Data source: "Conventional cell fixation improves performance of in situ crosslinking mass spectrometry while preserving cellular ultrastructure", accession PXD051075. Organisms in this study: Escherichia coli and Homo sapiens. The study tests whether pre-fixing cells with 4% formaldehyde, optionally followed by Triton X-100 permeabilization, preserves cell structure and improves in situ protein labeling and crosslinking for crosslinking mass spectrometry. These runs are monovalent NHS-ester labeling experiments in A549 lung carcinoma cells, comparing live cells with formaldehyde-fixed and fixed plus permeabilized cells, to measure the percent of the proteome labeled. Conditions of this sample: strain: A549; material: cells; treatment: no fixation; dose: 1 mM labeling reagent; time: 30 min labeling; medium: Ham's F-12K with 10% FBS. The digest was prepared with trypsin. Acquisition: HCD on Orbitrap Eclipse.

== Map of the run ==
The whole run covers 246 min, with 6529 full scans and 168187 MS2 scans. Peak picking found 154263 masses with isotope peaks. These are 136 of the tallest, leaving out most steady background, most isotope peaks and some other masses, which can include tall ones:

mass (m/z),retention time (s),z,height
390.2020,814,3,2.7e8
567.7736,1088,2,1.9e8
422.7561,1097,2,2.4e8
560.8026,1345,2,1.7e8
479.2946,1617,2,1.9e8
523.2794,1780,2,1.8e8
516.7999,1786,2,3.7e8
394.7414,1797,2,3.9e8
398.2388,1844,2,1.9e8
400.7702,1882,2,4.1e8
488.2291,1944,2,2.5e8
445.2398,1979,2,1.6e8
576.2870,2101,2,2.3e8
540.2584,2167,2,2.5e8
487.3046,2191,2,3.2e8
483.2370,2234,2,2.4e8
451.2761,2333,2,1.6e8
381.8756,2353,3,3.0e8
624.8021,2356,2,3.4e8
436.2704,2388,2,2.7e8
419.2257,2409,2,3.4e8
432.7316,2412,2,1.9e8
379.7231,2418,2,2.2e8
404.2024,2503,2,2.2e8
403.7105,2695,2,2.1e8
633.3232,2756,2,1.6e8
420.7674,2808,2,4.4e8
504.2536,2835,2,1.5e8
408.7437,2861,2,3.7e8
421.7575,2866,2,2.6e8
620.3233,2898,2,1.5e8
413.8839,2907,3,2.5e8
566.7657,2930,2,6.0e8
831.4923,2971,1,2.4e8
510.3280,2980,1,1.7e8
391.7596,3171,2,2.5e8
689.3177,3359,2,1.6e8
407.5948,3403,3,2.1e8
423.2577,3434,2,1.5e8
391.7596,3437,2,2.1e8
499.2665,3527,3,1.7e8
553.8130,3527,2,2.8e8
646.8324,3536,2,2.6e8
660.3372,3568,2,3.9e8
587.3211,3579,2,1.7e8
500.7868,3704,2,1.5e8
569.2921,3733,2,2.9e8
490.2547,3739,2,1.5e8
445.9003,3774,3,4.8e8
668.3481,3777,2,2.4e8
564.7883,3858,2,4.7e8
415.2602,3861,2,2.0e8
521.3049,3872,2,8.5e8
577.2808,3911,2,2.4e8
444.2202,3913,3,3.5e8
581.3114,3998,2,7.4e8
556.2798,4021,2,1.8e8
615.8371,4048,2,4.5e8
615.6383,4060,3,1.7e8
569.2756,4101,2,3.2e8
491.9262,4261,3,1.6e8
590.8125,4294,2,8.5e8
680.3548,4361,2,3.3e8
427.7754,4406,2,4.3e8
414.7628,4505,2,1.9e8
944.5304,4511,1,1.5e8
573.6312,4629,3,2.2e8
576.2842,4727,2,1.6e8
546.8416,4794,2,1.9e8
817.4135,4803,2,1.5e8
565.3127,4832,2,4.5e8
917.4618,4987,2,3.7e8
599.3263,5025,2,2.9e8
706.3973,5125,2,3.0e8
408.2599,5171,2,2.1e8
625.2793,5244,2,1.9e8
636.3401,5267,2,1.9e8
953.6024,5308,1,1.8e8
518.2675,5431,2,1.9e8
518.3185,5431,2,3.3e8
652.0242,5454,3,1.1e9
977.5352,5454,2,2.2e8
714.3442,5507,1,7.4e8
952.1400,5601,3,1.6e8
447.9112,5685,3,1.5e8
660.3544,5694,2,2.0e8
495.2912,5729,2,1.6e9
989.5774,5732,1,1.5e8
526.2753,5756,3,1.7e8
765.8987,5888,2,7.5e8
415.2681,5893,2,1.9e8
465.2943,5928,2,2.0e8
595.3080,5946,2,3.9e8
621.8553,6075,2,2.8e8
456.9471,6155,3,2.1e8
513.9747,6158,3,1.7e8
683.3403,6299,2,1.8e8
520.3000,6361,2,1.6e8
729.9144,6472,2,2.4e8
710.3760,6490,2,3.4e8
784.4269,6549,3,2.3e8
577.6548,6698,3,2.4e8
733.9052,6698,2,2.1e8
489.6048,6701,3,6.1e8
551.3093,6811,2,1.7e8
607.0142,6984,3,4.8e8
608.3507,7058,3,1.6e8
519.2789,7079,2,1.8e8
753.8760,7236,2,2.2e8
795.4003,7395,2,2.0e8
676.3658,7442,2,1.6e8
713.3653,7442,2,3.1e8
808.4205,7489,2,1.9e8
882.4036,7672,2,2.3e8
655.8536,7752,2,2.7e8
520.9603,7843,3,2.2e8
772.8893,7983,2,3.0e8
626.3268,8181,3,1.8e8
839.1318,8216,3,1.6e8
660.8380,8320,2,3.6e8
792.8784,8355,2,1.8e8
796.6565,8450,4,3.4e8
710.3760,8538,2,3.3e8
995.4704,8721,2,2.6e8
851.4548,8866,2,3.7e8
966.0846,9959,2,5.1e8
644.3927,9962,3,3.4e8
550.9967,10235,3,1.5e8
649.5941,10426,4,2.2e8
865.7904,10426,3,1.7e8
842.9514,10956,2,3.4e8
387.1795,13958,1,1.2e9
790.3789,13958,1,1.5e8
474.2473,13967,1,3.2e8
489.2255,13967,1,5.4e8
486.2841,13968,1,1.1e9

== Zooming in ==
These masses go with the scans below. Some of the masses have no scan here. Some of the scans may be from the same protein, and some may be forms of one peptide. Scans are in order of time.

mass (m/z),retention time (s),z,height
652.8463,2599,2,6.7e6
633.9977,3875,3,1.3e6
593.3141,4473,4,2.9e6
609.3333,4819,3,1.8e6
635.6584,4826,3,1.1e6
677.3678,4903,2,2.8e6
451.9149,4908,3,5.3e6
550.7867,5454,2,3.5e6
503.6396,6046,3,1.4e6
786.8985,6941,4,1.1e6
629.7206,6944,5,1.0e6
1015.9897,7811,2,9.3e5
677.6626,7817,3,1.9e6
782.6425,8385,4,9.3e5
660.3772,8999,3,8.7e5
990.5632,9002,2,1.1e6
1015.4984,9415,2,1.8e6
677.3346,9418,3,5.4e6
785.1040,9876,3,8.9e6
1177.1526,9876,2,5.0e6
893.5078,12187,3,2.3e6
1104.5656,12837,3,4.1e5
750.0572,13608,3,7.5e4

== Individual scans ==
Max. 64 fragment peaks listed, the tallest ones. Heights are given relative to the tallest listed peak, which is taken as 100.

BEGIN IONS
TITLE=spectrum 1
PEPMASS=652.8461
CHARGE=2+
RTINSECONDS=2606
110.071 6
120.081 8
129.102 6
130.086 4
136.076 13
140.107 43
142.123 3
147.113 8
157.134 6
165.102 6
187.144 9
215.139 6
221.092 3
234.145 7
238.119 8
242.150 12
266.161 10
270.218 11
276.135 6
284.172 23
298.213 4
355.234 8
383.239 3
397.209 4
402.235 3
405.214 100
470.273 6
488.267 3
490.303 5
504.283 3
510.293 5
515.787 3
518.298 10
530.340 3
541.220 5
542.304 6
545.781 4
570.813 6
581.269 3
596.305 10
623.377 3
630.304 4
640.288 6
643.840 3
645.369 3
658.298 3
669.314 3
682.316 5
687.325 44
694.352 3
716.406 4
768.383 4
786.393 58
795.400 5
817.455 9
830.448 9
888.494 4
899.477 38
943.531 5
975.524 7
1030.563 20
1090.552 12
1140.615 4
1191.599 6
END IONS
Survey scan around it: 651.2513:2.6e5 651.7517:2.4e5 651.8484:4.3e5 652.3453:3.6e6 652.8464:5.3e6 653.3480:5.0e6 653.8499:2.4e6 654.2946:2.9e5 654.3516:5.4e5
Peptide: ITDSAGHILYSK
Reliability: confident
Also possible: none
Protein: Transmembrane emp24 domain-containing protein 10 (TMED10, P49755)
Identified fragments: imm(H) 110.071 | y1-H2O 129.102 | y1-NH3 130.086 | imm(Y) 136.076 | y1 147.113 | a2 187.144 | b2 215.139 | y2 234.145 | y3 397.209 | y9++ 488.267 | y4 510.293 | y10++ 545.781 | y11++ 596.305 | y5 623.377 | prec-H2O++ 643.840 | b7 682.316 | b8 795.400 | y7 817.455 | y8 888.494 | y9 975.524 | y10 1090.552 | y11 1191.599
Probably co-isolated: FQSLNADINKR (2+, m/z 653.35): b2 276.135 | y4 530.340 | y5 645.369 | y6 716.406 | y7 830.448 | y8 943.531 | y9 1030.563

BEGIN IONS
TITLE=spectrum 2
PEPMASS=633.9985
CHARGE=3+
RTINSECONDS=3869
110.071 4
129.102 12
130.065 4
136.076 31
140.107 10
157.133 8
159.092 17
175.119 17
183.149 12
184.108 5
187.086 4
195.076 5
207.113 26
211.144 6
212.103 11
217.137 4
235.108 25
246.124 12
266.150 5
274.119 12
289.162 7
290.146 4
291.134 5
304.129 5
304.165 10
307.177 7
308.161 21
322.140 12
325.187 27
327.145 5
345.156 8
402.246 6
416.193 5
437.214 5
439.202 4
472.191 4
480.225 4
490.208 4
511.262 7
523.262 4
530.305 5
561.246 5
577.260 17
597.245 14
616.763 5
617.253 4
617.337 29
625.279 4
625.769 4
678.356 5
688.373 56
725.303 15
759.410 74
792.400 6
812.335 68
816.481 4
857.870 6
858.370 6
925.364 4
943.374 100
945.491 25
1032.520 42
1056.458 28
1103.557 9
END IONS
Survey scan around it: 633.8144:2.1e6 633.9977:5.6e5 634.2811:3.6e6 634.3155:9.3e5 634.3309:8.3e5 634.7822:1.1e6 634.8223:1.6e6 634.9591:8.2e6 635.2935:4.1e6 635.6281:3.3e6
Peptide: HGVEAK(+56.03)NYEEIAKVEK
Reliability: unlikely
Also possible: none
Protein: Transmembrane emp24 domain-containing protein 10 (TMED10, P49755), if the peptide is right
Identified fragments: imm(H) 110.071 | y1-H2O 129.102 | imm(Y) 136.076 | b4++ 212.103 | b6 678.356 | b7 792.400 | y7 816.481

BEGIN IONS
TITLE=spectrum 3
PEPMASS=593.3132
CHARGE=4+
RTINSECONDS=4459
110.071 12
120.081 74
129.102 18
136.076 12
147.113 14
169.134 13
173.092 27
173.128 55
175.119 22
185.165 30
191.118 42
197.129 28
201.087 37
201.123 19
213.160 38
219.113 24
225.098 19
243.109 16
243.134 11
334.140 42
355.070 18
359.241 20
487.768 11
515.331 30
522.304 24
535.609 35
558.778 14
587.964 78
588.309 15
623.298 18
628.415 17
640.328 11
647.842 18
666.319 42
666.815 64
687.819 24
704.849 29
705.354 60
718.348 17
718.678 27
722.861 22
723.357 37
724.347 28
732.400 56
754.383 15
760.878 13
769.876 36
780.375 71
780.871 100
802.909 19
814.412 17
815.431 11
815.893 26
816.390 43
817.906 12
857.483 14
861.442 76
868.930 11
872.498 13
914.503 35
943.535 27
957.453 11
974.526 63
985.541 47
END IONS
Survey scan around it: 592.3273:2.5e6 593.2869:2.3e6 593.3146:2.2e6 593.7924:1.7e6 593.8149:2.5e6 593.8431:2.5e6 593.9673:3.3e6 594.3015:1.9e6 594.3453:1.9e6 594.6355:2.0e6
Peptide: no peptide assigned

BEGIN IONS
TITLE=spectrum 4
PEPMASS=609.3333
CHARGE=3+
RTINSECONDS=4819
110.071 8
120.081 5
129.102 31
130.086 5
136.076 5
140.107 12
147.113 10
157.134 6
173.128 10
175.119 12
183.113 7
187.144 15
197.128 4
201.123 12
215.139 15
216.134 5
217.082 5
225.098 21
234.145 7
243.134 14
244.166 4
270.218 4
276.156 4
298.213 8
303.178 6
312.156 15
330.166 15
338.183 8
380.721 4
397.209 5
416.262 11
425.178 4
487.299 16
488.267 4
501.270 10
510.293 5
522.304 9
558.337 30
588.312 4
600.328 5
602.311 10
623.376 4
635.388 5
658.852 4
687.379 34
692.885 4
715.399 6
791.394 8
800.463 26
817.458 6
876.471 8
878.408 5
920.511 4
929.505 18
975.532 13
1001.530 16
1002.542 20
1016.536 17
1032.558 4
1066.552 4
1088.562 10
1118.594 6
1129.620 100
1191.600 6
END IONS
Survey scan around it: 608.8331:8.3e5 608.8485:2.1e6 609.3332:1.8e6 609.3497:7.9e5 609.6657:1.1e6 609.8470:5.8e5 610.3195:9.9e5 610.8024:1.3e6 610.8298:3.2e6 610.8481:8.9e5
Relative to scan 1, this peptide measures about 521.30 Da heavier. The peaks in common include that scan's y2, y3, y4, y5, y7, y9, y9++ and y11.
Peptide: SHLK(+56.03)ITDSAGHILYSK
Reliability: probable
Also possible: none
Protein: Transmembrane emp24 domain-containing protein 10 (TMED10, P49755)
Identified fragments: imm(H) 110.071 | y1-H2O 129.102 | y1-NH3 130.086 | imm(Y) 136.076 | y1 147.113 | y2-H2O 216.134 | b2 225.098 | y2 234.145 | ITD-H2O internal 312.156 | ITD internal 330.166 | b3 338.183 | y6++ 380.721 | y3 397.209 | y9++ 488.267 | y4 510.293 | b4 522.304 | b11++ 602.311 | y5 623.376 | b5 635.388 | b12++ 658.852 | b13++ 715.399 | y7 817.458 | y9 975.532 | b10 1066.552 | y11 1191.600

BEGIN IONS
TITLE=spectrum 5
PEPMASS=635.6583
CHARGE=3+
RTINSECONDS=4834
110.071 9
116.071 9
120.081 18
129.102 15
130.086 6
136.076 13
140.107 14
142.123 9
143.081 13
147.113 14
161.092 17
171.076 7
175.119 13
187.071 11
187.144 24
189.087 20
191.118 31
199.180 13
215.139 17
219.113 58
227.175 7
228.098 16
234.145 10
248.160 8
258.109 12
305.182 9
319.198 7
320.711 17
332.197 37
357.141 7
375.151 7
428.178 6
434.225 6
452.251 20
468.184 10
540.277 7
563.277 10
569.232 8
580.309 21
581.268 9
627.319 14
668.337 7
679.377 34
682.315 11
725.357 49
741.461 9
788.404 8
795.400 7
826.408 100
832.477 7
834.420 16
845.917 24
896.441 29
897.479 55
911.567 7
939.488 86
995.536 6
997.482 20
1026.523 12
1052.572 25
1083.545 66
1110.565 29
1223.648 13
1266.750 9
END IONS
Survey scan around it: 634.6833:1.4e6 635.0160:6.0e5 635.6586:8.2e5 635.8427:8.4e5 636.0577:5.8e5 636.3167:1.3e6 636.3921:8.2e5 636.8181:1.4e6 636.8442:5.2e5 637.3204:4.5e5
Compared with scan 1, this peptide measures about 600.28 Da heavier. Shared peaks include that scan's b2, b7, b8 and y1. Moved by the same mass, divided by the ion's charge: that scan's y2 to 834.420 (y7 here), y3 to 997.482 (y8 here), y4 to 1110.565 (y9 here), y5 to 1223.648 (y10 here), y9++ to 788.404 (y14++ here).
Peptide: ITDSAGHILYSK(+56.03)EDATK
Reliability: probable
Also possible: none
Protein: Transmembrane emp24 domain-containing protein 10 (TMED10, P49755)
Identified fragments: imm(H) 110.071 | y2-NH3++ 116.071 | y1-H2O 129.102 | y1-NH3 130.086 | imm(Y) 136.076 | y1 147.113 | a2 187.144 | b2 215.139 | y2 248.160 | y3 319.198 | TDSA internal 375.151 | y4 434.225 | b7 682.315 | y14++ 788.404 | b8 795.400 | y7 834.420 | y15++ 845.917 | y16++ 896.441 | y8 997.482 | y9 1110.565 | y10 1223.648

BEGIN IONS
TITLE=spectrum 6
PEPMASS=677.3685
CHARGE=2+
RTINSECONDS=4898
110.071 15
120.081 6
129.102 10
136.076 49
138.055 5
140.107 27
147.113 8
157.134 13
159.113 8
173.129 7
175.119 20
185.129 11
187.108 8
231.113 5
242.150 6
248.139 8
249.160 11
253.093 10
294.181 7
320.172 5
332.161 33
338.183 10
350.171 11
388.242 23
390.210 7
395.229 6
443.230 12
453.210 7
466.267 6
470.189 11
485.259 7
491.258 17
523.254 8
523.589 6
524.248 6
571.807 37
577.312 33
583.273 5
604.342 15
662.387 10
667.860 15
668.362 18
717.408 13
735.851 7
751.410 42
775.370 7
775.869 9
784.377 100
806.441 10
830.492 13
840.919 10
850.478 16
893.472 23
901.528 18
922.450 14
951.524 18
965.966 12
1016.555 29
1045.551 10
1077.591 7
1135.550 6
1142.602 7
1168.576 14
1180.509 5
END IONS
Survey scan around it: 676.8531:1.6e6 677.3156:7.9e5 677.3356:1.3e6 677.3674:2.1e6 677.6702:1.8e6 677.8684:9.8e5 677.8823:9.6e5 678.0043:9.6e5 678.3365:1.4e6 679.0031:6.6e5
Peptide: SLHDALC(+57.02)VVK(+56.03)R
Reliability: probable
Also possible: none
Protein: T-complex protein 1 subunit alpha (TCP1, P17987)
Identified fragments: imm(H) 110.071 | a2 173.129 | y1 175.119 | b3-H2O 320.172 | b3 338.183 | b4 453.210 | b5 524.248 | y9++ 577.312 | prec-H2O++ 668.362 | y5 717.408 | y6 830.492 | y7 901.528 | y8 1016.555

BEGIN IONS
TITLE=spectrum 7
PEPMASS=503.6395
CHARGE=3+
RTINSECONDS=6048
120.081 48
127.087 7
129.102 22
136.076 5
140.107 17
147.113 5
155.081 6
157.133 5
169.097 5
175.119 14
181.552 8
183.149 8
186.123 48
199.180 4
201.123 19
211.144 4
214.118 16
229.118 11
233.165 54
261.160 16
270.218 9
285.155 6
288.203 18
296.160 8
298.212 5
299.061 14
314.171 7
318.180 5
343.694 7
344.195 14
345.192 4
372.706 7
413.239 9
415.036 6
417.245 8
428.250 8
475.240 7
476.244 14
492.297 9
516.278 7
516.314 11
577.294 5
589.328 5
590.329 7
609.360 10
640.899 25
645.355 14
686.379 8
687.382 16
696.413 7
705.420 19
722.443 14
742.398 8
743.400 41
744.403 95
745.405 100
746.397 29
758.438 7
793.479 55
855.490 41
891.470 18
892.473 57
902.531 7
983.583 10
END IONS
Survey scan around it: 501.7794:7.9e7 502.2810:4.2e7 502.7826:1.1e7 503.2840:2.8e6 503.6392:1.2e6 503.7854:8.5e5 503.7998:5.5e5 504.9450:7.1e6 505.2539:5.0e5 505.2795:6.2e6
Peptide: VEK(+56.03)LKPLEVELR
Reliability: probable
Also possible: none
Protein: Transmembrane emp24 domain-containing protein 10 (TMED10, P49755)
Identified fragments: y1 175.119 | a2 201.123 | b2 229.118 | y2 288.203 | b3 413.239 | y3 417.245 | y7++ 428.250 | y8++ 492.297 | y4 516.314 | y10++ 640.899 | y5 645.355 | y11-H2O++ 696.413 | y11++ 705.420 | y6 758.438 | y7 855.490 | y8 983.583

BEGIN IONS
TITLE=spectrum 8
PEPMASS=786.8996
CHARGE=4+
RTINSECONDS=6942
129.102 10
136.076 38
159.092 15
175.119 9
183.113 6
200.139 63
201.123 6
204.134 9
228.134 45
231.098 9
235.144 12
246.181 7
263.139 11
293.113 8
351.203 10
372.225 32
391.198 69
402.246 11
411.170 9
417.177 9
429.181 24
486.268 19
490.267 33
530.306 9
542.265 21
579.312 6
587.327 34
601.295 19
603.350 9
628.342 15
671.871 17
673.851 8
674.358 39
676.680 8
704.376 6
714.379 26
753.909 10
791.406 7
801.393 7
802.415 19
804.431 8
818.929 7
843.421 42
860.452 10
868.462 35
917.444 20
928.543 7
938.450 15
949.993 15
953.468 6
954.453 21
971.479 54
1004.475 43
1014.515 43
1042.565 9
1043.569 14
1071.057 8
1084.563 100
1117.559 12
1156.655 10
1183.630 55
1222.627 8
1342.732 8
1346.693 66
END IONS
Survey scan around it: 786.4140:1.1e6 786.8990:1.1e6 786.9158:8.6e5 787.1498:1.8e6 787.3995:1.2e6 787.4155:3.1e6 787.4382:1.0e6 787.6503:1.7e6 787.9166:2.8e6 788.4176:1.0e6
Peptide: C(+57.02)LREEIHKDLLVTGAYEISDQSGGAGGLR
Reliability: confident
Also possible: none
Protein: Transmembrane emp24 domain-containing protein 10 (TMED10, P49755)
Identified fragments: imm(Y) 136.076 | y1 175.119 | y4 402.246 | y6 530.306 | b15+++ 579.312 | y7 587.327 | y8 674.358 | b17+++ 676.680 | b11++ 704.376 | b18+++ 714.379 | b12++ 753.909 | b6 801.393 | y9 802.415 | b13++ 804.431 | b15++ 868.462 | y10 917.444 | b7 938.450 | b16++ 949.993 | y11 1004.475 | b17++ 1014.515 | b18++ 1071.057 | y12 1117.559
Probably co-isolated: NIYVLQELDNPGAK (2+, m/z 787.42): b2 228.134 | y4 372.225 | b3 391.198 | y5 486.268 | b4 490.267 | y6 601.295 | b5 603.350 | y8 843.421 | b7 860.452 | y9 971.479 | y10 1084.563 | y11 1183.630 | y12 1346.693

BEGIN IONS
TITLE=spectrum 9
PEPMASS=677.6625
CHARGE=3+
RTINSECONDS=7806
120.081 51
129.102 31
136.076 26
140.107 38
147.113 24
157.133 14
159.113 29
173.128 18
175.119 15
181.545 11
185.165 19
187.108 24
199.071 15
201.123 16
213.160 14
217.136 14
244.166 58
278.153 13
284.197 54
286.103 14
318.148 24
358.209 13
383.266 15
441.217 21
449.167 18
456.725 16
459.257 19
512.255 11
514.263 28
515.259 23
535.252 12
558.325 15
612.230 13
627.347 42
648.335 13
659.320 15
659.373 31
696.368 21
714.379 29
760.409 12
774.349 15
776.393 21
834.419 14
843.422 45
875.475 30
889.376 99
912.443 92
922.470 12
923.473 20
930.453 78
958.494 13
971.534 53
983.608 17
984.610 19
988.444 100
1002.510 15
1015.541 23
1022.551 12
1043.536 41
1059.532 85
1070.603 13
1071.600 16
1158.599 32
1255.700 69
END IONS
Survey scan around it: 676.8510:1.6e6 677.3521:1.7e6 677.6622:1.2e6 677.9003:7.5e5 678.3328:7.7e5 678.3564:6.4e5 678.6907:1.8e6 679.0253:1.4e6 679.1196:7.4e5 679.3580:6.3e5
Peptide: RLEDLSESIVN(+0.98)DFAYMK
Reliability: confident
Also possible: none
Protein: Transmembrane emp24 domain-containing protein 10 (TMED10, P49755)
Identified fragments: imm(F) 120.081 | y1-H2O 129.102 | imm(Y) 136.076 | y1 147.113 | LS-CO internal 173.128 | IV-CO internal 185.165 | LS internal 201.123 | IV internal 213.160 | y2 278.153 | y3 441.217 | N(+0.98)DFA internal 449.167 | b8-H2O++ 456.725 | y4 512.255 | b4 514.263 | b5 627.347 | y5 659.320 | b6-H2O 696.368 | b6 714.379 | y6 774.349 | b7 843.422 | y7 889.376 | b8-H2O 912.443 | b8 930.453 | y8 988.444 | a9 1015.541 | b9 1043.536

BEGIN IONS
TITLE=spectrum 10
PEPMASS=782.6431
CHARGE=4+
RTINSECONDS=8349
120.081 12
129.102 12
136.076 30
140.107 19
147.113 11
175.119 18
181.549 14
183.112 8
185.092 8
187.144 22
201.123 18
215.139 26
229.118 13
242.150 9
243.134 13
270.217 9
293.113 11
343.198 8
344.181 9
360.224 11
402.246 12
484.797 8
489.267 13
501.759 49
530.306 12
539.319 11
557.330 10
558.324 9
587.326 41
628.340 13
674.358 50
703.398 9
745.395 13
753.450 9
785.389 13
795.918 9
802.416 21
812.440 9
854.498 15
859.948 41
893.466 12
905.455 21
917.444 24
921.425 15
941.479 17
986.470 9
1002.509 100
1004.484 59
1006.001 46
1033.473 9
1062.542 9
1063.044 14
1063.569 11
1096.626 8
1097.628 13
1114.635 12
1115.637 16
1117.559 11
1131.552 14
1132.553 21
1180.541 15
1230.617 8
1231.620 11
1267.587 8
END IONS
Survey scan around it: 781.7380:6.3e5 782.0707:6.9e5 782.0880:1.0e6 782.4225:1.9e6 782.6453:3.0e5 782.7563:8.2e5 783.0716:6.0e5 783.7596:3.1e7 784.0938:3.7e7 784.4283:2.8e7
Against scan 8, the neutral mass is about 17.03 Da lighter. The peaks in common include that scan's y4, y6, y7, y8, y9, y10, y11 and y12. Shifted by that mass, divided by the ion's charge: scan 8's b7 to 921.425, b12++ to 745.395, b13++ to 795.918, b15++ to 859.948, b16++ to 941.479.
Peptide: C(+39.99)LREEIHKDLLVTGAYEISDQSGGAGGLR
Reliability: likely
Also possible: none
Protein: Transmembrane emp24 domain-containing protein 10 (TMED10, P49755), if the peptide is right
Identified fragments: imm(Y) 136.076 | y1 175.119 | y4 402.246 | y6 530.306 | y7 587.326 | y8 674.358 | b12++ 745.395 | y9-NH3 785.389 | b13++ 795.918 | y9 802.416 | b15++ 859.948 | y10 917.444 | b7 921.425 | b16++ 941.479 | y11-H2O 986.470 | y11 1004.484 | b17++ 1006.001 | b18++ 1062.542 | b18++ iso1 1063.044 | y12 1117.559

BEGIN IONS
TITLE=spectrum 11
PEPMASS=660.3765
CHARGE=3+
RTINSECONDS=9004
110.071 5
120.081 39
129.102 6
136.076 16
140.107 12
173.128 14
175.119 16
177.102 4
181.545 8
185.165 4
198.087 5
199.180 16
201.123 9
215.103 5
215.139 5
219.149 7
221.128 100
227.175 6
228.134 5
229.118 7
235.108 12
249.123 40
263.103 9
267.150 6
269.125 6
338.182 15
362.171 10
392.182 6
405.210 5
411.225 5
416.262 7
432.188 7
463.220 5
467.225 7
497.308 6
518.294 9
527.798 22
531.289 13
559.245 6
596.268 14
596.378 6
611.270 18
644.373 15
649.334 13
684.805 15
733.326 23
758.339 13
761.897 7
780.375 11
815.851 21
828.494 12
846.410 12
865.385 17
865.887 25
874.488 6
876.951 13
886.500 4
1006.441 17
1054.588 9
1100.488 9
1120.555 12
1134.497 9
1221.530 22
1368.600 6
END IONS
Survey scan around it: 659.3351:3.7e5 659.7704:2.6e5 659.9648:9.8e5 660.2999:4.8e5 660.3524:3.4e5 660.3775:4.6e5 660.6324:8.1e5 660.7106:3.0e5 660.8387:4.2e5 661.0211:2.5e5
Peptide: LGVQVVITDPEK(+56.03)LDQIR
Reliability: possible
Also possible: none
Protein: T-complex protein 1 subunit alpha (TCP1, P17987), if the peptide is right
Identified fragments: y1 175.119 | y3 416.262 | b5 497.308 | y8++ 527.798 | y4 531.289 | b6 596.378 | y5 644.373 | y6 828.494 | y8 1054.588

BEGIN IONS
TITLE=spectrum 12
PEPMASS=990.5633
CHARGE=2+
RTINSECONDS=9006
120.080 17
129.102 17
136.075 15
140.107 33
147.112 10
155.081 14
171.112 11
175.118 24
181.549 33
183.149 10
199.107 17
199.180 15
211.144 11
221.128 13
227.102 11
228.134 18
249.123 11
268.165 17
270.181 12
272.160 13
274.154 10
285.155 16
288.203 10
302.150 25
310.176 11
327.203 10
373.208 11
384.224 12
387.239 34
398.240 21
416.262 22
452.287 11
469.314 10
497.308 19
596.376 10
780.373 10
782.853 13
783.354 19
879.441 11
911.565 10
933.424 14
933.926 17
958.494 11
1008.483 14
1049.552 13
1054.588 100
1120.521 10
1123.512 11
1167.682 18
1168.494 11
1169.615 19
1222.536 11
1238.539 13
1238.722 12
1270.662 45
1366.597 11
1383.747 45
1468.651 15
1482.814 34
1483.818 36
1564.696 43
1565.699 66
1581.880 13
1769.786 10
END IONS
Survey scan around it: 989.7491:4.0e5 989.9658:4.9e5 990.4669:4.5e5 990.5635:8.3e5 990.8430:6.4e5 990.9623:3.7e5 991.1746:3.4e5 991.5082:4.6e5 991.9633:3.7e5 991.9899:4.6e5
Peptide: LGVQVVITDPEK(+56.03)LDQIR at M+1
Reliability: probable
Also possible: none
Protein: T-complex protein 1 subunit alpha (TCP1, P17987)
Identified fragments: b2 171.112 | y1 175.118 | b3 270.181 | GVQ internal 285.155 | y2 288.203 | VQV internal 327.203 | GVQV internal 384.224 | b4 398.240 | y3 416.262 | a5 469.314 | b5 497.308 | b6 596.376 | y8 1054.588 | y9 1169.615 | y10 1270.662 | y11 1383.747 | y12 1482.814 | y12 iso1 1483.818 | y13 1581.880

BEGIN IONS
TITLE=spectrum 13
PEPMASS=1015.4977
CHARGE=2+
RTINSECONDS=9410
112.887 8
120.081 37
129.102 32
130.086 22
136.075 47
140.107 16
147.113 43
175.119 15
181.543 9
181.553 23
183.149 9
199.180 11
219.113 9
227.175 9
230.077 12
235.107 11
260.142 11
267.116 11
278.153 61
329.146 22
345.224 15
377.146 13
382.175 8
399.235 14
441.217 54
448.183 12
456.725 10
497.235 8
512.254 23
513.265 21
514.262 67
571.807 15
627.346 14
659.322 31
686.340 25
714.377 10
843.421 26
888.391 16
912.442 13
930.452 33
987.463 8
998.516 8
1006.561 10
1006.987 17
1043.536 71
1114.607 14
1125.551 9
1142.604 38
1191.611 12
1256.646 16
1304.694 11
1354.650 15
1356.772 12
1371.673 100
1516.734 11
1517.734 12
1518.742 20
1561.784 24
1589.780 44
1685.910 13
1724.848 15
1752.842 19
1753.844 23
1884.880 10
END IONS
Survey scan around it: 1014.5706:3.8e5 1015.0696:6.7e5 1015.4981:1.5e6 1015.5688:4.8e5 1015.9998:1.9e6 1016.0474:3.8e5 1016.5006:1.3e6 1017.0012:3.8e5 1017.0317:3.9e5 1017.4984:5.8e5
Relative to scan 9, this peptide measures about 0.98 Da lighter. Shared peaks include that scan's b7, b8, b9, y1, y2, y3, y4 and y5. Moved by the same mass: that scan's y7 to 888.391, y8 to 987.463.
Peptide: RLEDLSESIVNDFAYMK
Reliability: confident
Also possible: none
Protein: Transmembrane emp24 domain-containing protein 10 (TMED10, P49755)
Identified fragments: imm(F) 120.081 | y1-H2O 129.102 | y1-NH3 130.086 | imm(Y) 136.075 | y1 147.113 | FA internal 219.113 | ND internal 230.077 | AY internal 235.107 | y2-H2O 260.142 | y2 278.153 | VND internal 329.146 | NDF internal 377.146 | FAY internal 382.175 | b3 399.235 | y3 441.217 | NDFA internal 448.183 | b8-H2O++ 456.725 | b4-NH3 497.235 | y4 512.254 | b9-H2O++ 513.265 | b4 514.262 | b10++ 571.807 | b5 627.346 | y5 659.322 | b12++ 686.340 | b6 714.377 | b7 843.421 | y7 888.391 | b8-H2O 912.442 | b8 930.452 | y8 987.463 | prec-NH3++ 1006.987 | b9 1043.536 | a10 1114.607 | b10 1142.604 | b11 1256.646 | b12-NH3 1354.650 | b12 1371.673 | y13 1516.734 | y13 iso1 1517.734 | b13 1518.742 | a14 1561.784 | b14 1589.780 | a15 1724.848 | b15 1752.842 | b15 iso1 1753.844

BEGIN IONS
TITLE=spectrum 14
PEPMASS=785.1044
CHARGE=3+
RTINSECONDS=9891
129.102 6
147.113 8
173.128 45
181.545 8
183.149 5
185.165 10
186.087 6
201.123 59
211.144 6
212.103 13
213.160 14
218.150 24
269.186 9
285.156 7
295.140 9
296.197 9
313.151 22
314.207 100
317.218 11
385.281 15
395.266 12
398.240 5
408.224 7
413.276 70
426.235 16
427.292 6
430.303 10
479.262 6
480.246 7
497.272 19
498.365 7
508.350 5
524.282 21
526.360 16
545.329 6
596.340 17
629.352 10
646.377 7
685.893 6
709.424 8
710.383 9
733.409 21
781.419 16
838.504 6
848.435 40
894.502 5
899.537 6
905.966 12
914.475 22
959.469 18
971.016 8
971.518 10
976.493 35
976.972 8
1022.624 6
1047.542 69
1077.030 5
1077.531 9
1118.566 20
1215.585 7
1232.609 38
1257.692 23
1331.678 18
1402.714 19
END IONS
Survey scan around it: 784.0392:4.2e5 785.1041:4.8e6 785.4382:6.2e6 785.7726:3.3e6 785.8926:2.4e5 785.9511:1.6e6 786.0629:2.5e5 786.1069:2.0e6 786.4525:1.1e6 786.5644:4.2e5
Peptide: SLLVIPNTLAVNAAQDSTDLVAK
Reliability: confident
Also possible: none
Protein: T-complex protein 1 subunit alpha (TCP1, P17987)
Identified fragments: y1-H2O 129.102 | y1 147.113 | a2 173.128 | IP-CO internal 183.149 | LV-CO internal 185.165 | NA internal 186.087 | b2 201.123 | IP internal 211.144 | PN internal 212.103 | LV internal 213.160 | y2 218.150 | AVN internal 285.156 | PNT-H2O internal 295.140 | b3-H2O 296.197 | PNT internal 313.151 | b3 314.207 | y3 317.218 | a4 385.281 | b4-H2O 395.266 | LAVN internal 398.240 | b4 413.276 | IPNT internal 426.235 | y4 430.303 | PNTLA internal 497.272 | a5 498.365 | b5-H2O 508.350 | b5 526.360 | y5 545.329 | PNTLAV internal 596.340 | y6-NH3 629.352 | y6 646.377 | y7 733.409 | b8 838.504 | y8 848.435 | y18-NH3++ 905.966 | y18++ 914.475 | y9-NH3 959.469 | y19++ 971.016 | y19++ iso1 971.518 | y9 976.493 | b10 1022.624 | y11 1118.566 | y12-NH3 1215.585 | y12 1232.609 | y13 1331.678 | y14 1402.714

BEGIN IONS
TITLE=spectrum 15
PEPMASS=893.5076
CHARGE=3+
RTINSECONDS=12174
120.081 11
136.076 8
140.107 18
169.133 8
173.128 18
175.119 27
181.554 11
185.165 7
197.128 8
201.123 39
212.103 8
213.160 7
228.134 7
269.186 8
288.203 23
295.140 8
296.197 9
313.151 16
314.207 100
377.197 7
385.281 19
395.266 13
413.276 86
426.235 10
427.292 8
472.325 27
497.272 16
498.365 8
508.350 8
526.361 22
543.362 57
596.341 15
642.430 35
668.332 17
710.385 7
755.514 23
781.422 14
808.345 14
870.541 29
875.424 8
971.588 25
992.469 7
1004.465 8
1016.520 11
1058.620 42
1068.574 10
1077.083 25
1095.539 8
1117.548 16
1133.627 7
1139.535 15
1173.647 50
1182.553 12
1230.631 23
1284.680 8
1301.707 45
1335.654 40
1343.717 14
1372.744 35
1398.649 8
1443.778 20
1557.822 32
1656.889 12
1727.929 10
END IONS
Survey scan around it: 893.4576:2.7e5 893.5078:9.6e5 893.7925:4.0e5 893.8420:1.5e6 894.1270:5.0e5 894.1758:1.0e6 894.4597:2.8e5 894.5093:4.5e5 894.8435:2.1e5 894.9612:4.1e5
Compared with scan 14, the neutral mass is about 325.21 Da heavier. Shared peaks include that scan's b2, b3, b4 and b5. Shifted by that mass: that scan's y1 to 472.325 (y3 here), y2 to 543.362 (y4 here), y3 to 642.430 (y5 here), y4 to 755.514 (y6 here), y5 to 870.541 (y7 here).
Peptide: SLLVIPNTLAVNAAQDSTDLVAK(+56.03)LR
Reliability: probable
Also possible: none
Protein: T-complex protein 1 subunit alpha (TCP1, P17987)
Identified fragments: a2 173.128 | y1 175.119 | LV-CO internal 185.165 | b2 201.123 | PN internal 212.103 | LV internal 213.160 | y2 288.203 | PNT-H2O internal 295.140 | b3-H2O 296.197 | PNT internal 313.151 | b3 314.207 | a4 385.281 | b4-H2O 395.266 | b4 413.276 | IPNT internal 426.235 | y3 472.325 | PNTLA internal 497.272 | a5 498.365 | b5-H2O 508.350 | b5 526.361 | y4 543.362 | PNTLAV internal 596.341 | y5 642.430 | y6 755.514 | y7 870.541 | y8 971.588 | y9 1058.620 | y20-NH3++ 1068.574 | y20++ 1077.083 | y21++ 1133.627 | y10 1173.647 | y11-NH3 1284.680 | y11 1301.707 | y12 1372.744 | y13 1443.778 | y14 1557.822 | y15 1656.889 | y16 1727.929

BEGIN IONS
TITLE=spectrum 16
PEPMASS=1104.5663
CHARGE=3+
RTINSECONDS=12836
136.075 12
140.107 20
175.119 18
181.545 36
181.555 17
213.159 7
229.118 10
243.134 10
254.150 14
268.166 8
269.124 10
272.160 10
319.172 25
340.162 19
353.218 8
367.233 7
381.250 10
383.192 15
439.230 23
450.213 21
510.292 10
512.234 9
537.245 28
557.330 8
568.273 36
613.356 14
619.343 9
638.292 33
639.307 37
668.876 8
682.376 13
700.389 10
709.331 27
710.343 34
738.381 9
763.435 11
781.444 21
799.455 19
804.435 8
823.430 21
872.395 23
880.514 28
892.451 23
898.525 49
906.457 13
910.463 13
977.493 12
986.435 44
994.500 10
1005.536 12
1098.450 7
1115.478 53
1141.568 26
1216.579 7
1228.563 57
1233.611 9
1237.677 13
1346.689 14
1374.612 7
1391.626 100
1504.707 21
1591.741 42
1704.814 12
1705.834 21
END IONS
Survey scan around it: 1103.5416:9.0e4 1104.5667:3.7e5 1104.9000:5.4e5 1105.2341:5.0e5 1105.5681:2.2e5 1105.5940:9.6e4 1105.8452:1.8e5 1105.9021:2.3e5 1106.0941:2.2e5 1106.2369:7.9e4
Peptide: VLESK(+56.03)SVVPGGGAVEAALSIYLENYATSMGSR
Reliability: probable
Also possible: none
Protein: T-complex protein 1 subunit alpha (TCP1, P17987)
Identified fragments: imm(Y) 136.075 | y1 175.119 | b2 213.159 | VE internal 229.118 | LE internal 243.134 | VPG internal 254.150 | y5++ 269.124 | SK(+56.03) internal 272.160 | y3 319.172 | PGGGA internal 340.162 | VVPG internal 353.218 | PGGGAV internal 439.230 | y4 450.213 | y5 537.245 | b5 613.356 | b13++ 619.343 | y6 638.292 | b14++ 668.876 | b6-H2O 682.376 | b6 700.389 | y7 709.331 | b7-H2O 781.444 | b7 799.455 | b17++ 804.435 | y8 872.395 | b8-H2O 880.514 | b8 898.525 | y9 986.435 | y10-NH3 1098.450 | y10 1115.478 | y11 1228.563 | b13 1237.677 | y12 1391.626 | y13 1504.707 | y14 1591.741 | y15 1704.814

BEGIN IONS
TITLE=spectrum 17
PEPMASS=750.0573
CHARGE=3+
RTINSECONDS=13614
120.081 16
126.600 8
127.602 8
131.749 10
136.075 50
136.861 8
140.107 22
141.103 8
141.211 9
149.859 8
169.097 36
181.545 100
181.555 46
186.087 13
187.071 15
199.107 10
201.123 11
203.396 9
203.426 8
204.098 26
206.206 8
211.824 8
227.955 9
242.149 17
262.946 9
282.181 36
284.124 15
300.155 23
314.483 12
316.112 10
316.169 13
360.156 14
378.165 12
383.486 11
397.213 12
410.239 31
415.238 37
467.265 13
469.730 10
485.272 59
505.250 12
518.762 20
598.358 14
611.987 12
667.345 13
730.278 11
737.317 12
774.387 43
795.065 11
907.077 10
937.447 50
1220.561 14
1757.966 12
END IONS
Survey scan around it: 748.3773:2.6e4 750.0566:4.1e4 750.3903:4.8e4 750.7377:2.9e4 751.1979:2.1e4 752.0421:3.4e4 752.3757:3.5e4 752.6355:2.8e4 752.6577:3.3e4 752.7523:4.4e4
Peptide: K(+56.03)MVPDFYVDSIADLLPALQG
Reliability: unlikely
Also possible: none
Protein: Glycerol-3-phosphate phosphatase (PGP, A6NDG6), if the peptide is right
Identified fragments: imm(F) 120.081 | imm(Y) 136.075 | y2-H2O 186.087 | y2-NH3 187.071 | y2 204.098 | LPA internal 282.181 | y3-NH3 300.155 | b2 316.169 | PDF internal 360.156 | YVD internal 378.165 | PALQ internal 410.239 | b3 415.238 | y5 485.272 | b8++ 518.762 | y6 598.358 | PDFYVD internal 737.317 | b6 774.387 | b7 937.447 | b10-H2O 1220.561

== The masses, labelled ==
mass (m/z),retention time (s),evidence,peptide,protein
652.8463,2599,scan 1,ITDSAGHILYSK,TMED10
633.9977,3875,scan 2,HGVEAK(+56.03)NYEEIAKVEK (only a guess),"TMED10, if the peptide is right"
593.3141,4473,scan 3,no label,-
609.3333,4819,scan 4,SHLK(+56.03)ITDSAGHILYSK,TMED10
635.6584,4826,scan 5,ITDSAGHILYSK(+56.03)EDATK,TMED10
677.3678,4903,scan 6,SLHDALC(+57.02)VVK(+56.03)R,TCP1
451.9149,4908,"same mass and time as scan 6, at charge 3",SLHDALC(+57.02)VVK(+56.03)R,TCP1
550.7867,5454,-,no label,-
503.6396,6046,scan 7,VEK(+56.03)LKPLEVELR,TMED10
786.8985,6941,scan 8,C(+57.02)LREEIHKDLLVTGAYEISDQSGGAGGLR,TMED10
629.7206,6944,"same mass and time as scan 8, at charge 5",C(+57.02)LREEIHKDLLVTGAYEISDQSGGAGGLR,TMED10
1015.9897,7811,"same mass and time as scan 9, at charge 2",RLEDLSESIVN(+0.98)DFAYMK,TMED10
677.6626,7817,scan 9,RLEDLSESIVN(+0.98)DFAYMK,TMED10
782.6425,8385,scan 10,C(+39.99)LREEIHKDLLVTGAYEISDQSGGAGGLR (uncertain),"TMED10, if the peptide is right"
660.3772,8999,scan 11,LGVQVVITDPEK(+56.03)LDQIR (only a guess),"TCP1, if the peptide is right"
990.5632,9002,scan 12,LGVQVVITDPEK(+56.03)LDQIR at M+1,TCP1
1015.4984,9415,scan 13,RLEDLSESIVNDFAYMK,TMED10
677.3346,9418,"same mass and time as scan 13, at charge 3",RLEDLSESIVNDFAYMK,TMED10
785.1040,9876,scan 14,SLLVIPNTLAVNAAQDSTDLVAK,TCP1
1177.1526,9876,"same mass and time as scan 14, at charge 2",SLLVIPNTLAVNAAQDSTDLVAK,TCP1
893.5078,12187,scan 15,SLLVIPNTLAVNAAQDSTDLVAK(+56.03)LR,TCP1
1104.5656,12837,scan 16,VLESK(+56.03)SVVPGGGAVEAALSIYLENYATSMGSR,TCP1
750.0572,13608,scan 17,K(+56.03)MVPDFYVDSIADLLPALQG (only a guess),"PGP, if the peptide is right"

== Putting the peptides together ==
- Scans 1, 4, 5, 7, 8, 9 and 13: 6 peptides of Transmembrane emp24 domain-containing protein 10 (TMED10, P49755). These scans cover residues 43-92 and 141-169 of its 219 residues. Scans 2 and 10 may belong here too.
- Scans 6, 12, 14, 15 and 16: 5 peptides of T-complex protein 1 subunit alpha (TCP1, P17987). These scans cover residues 248-264, 391-433 and 444-468 of its 556 residues. Scan 11 may belong here too.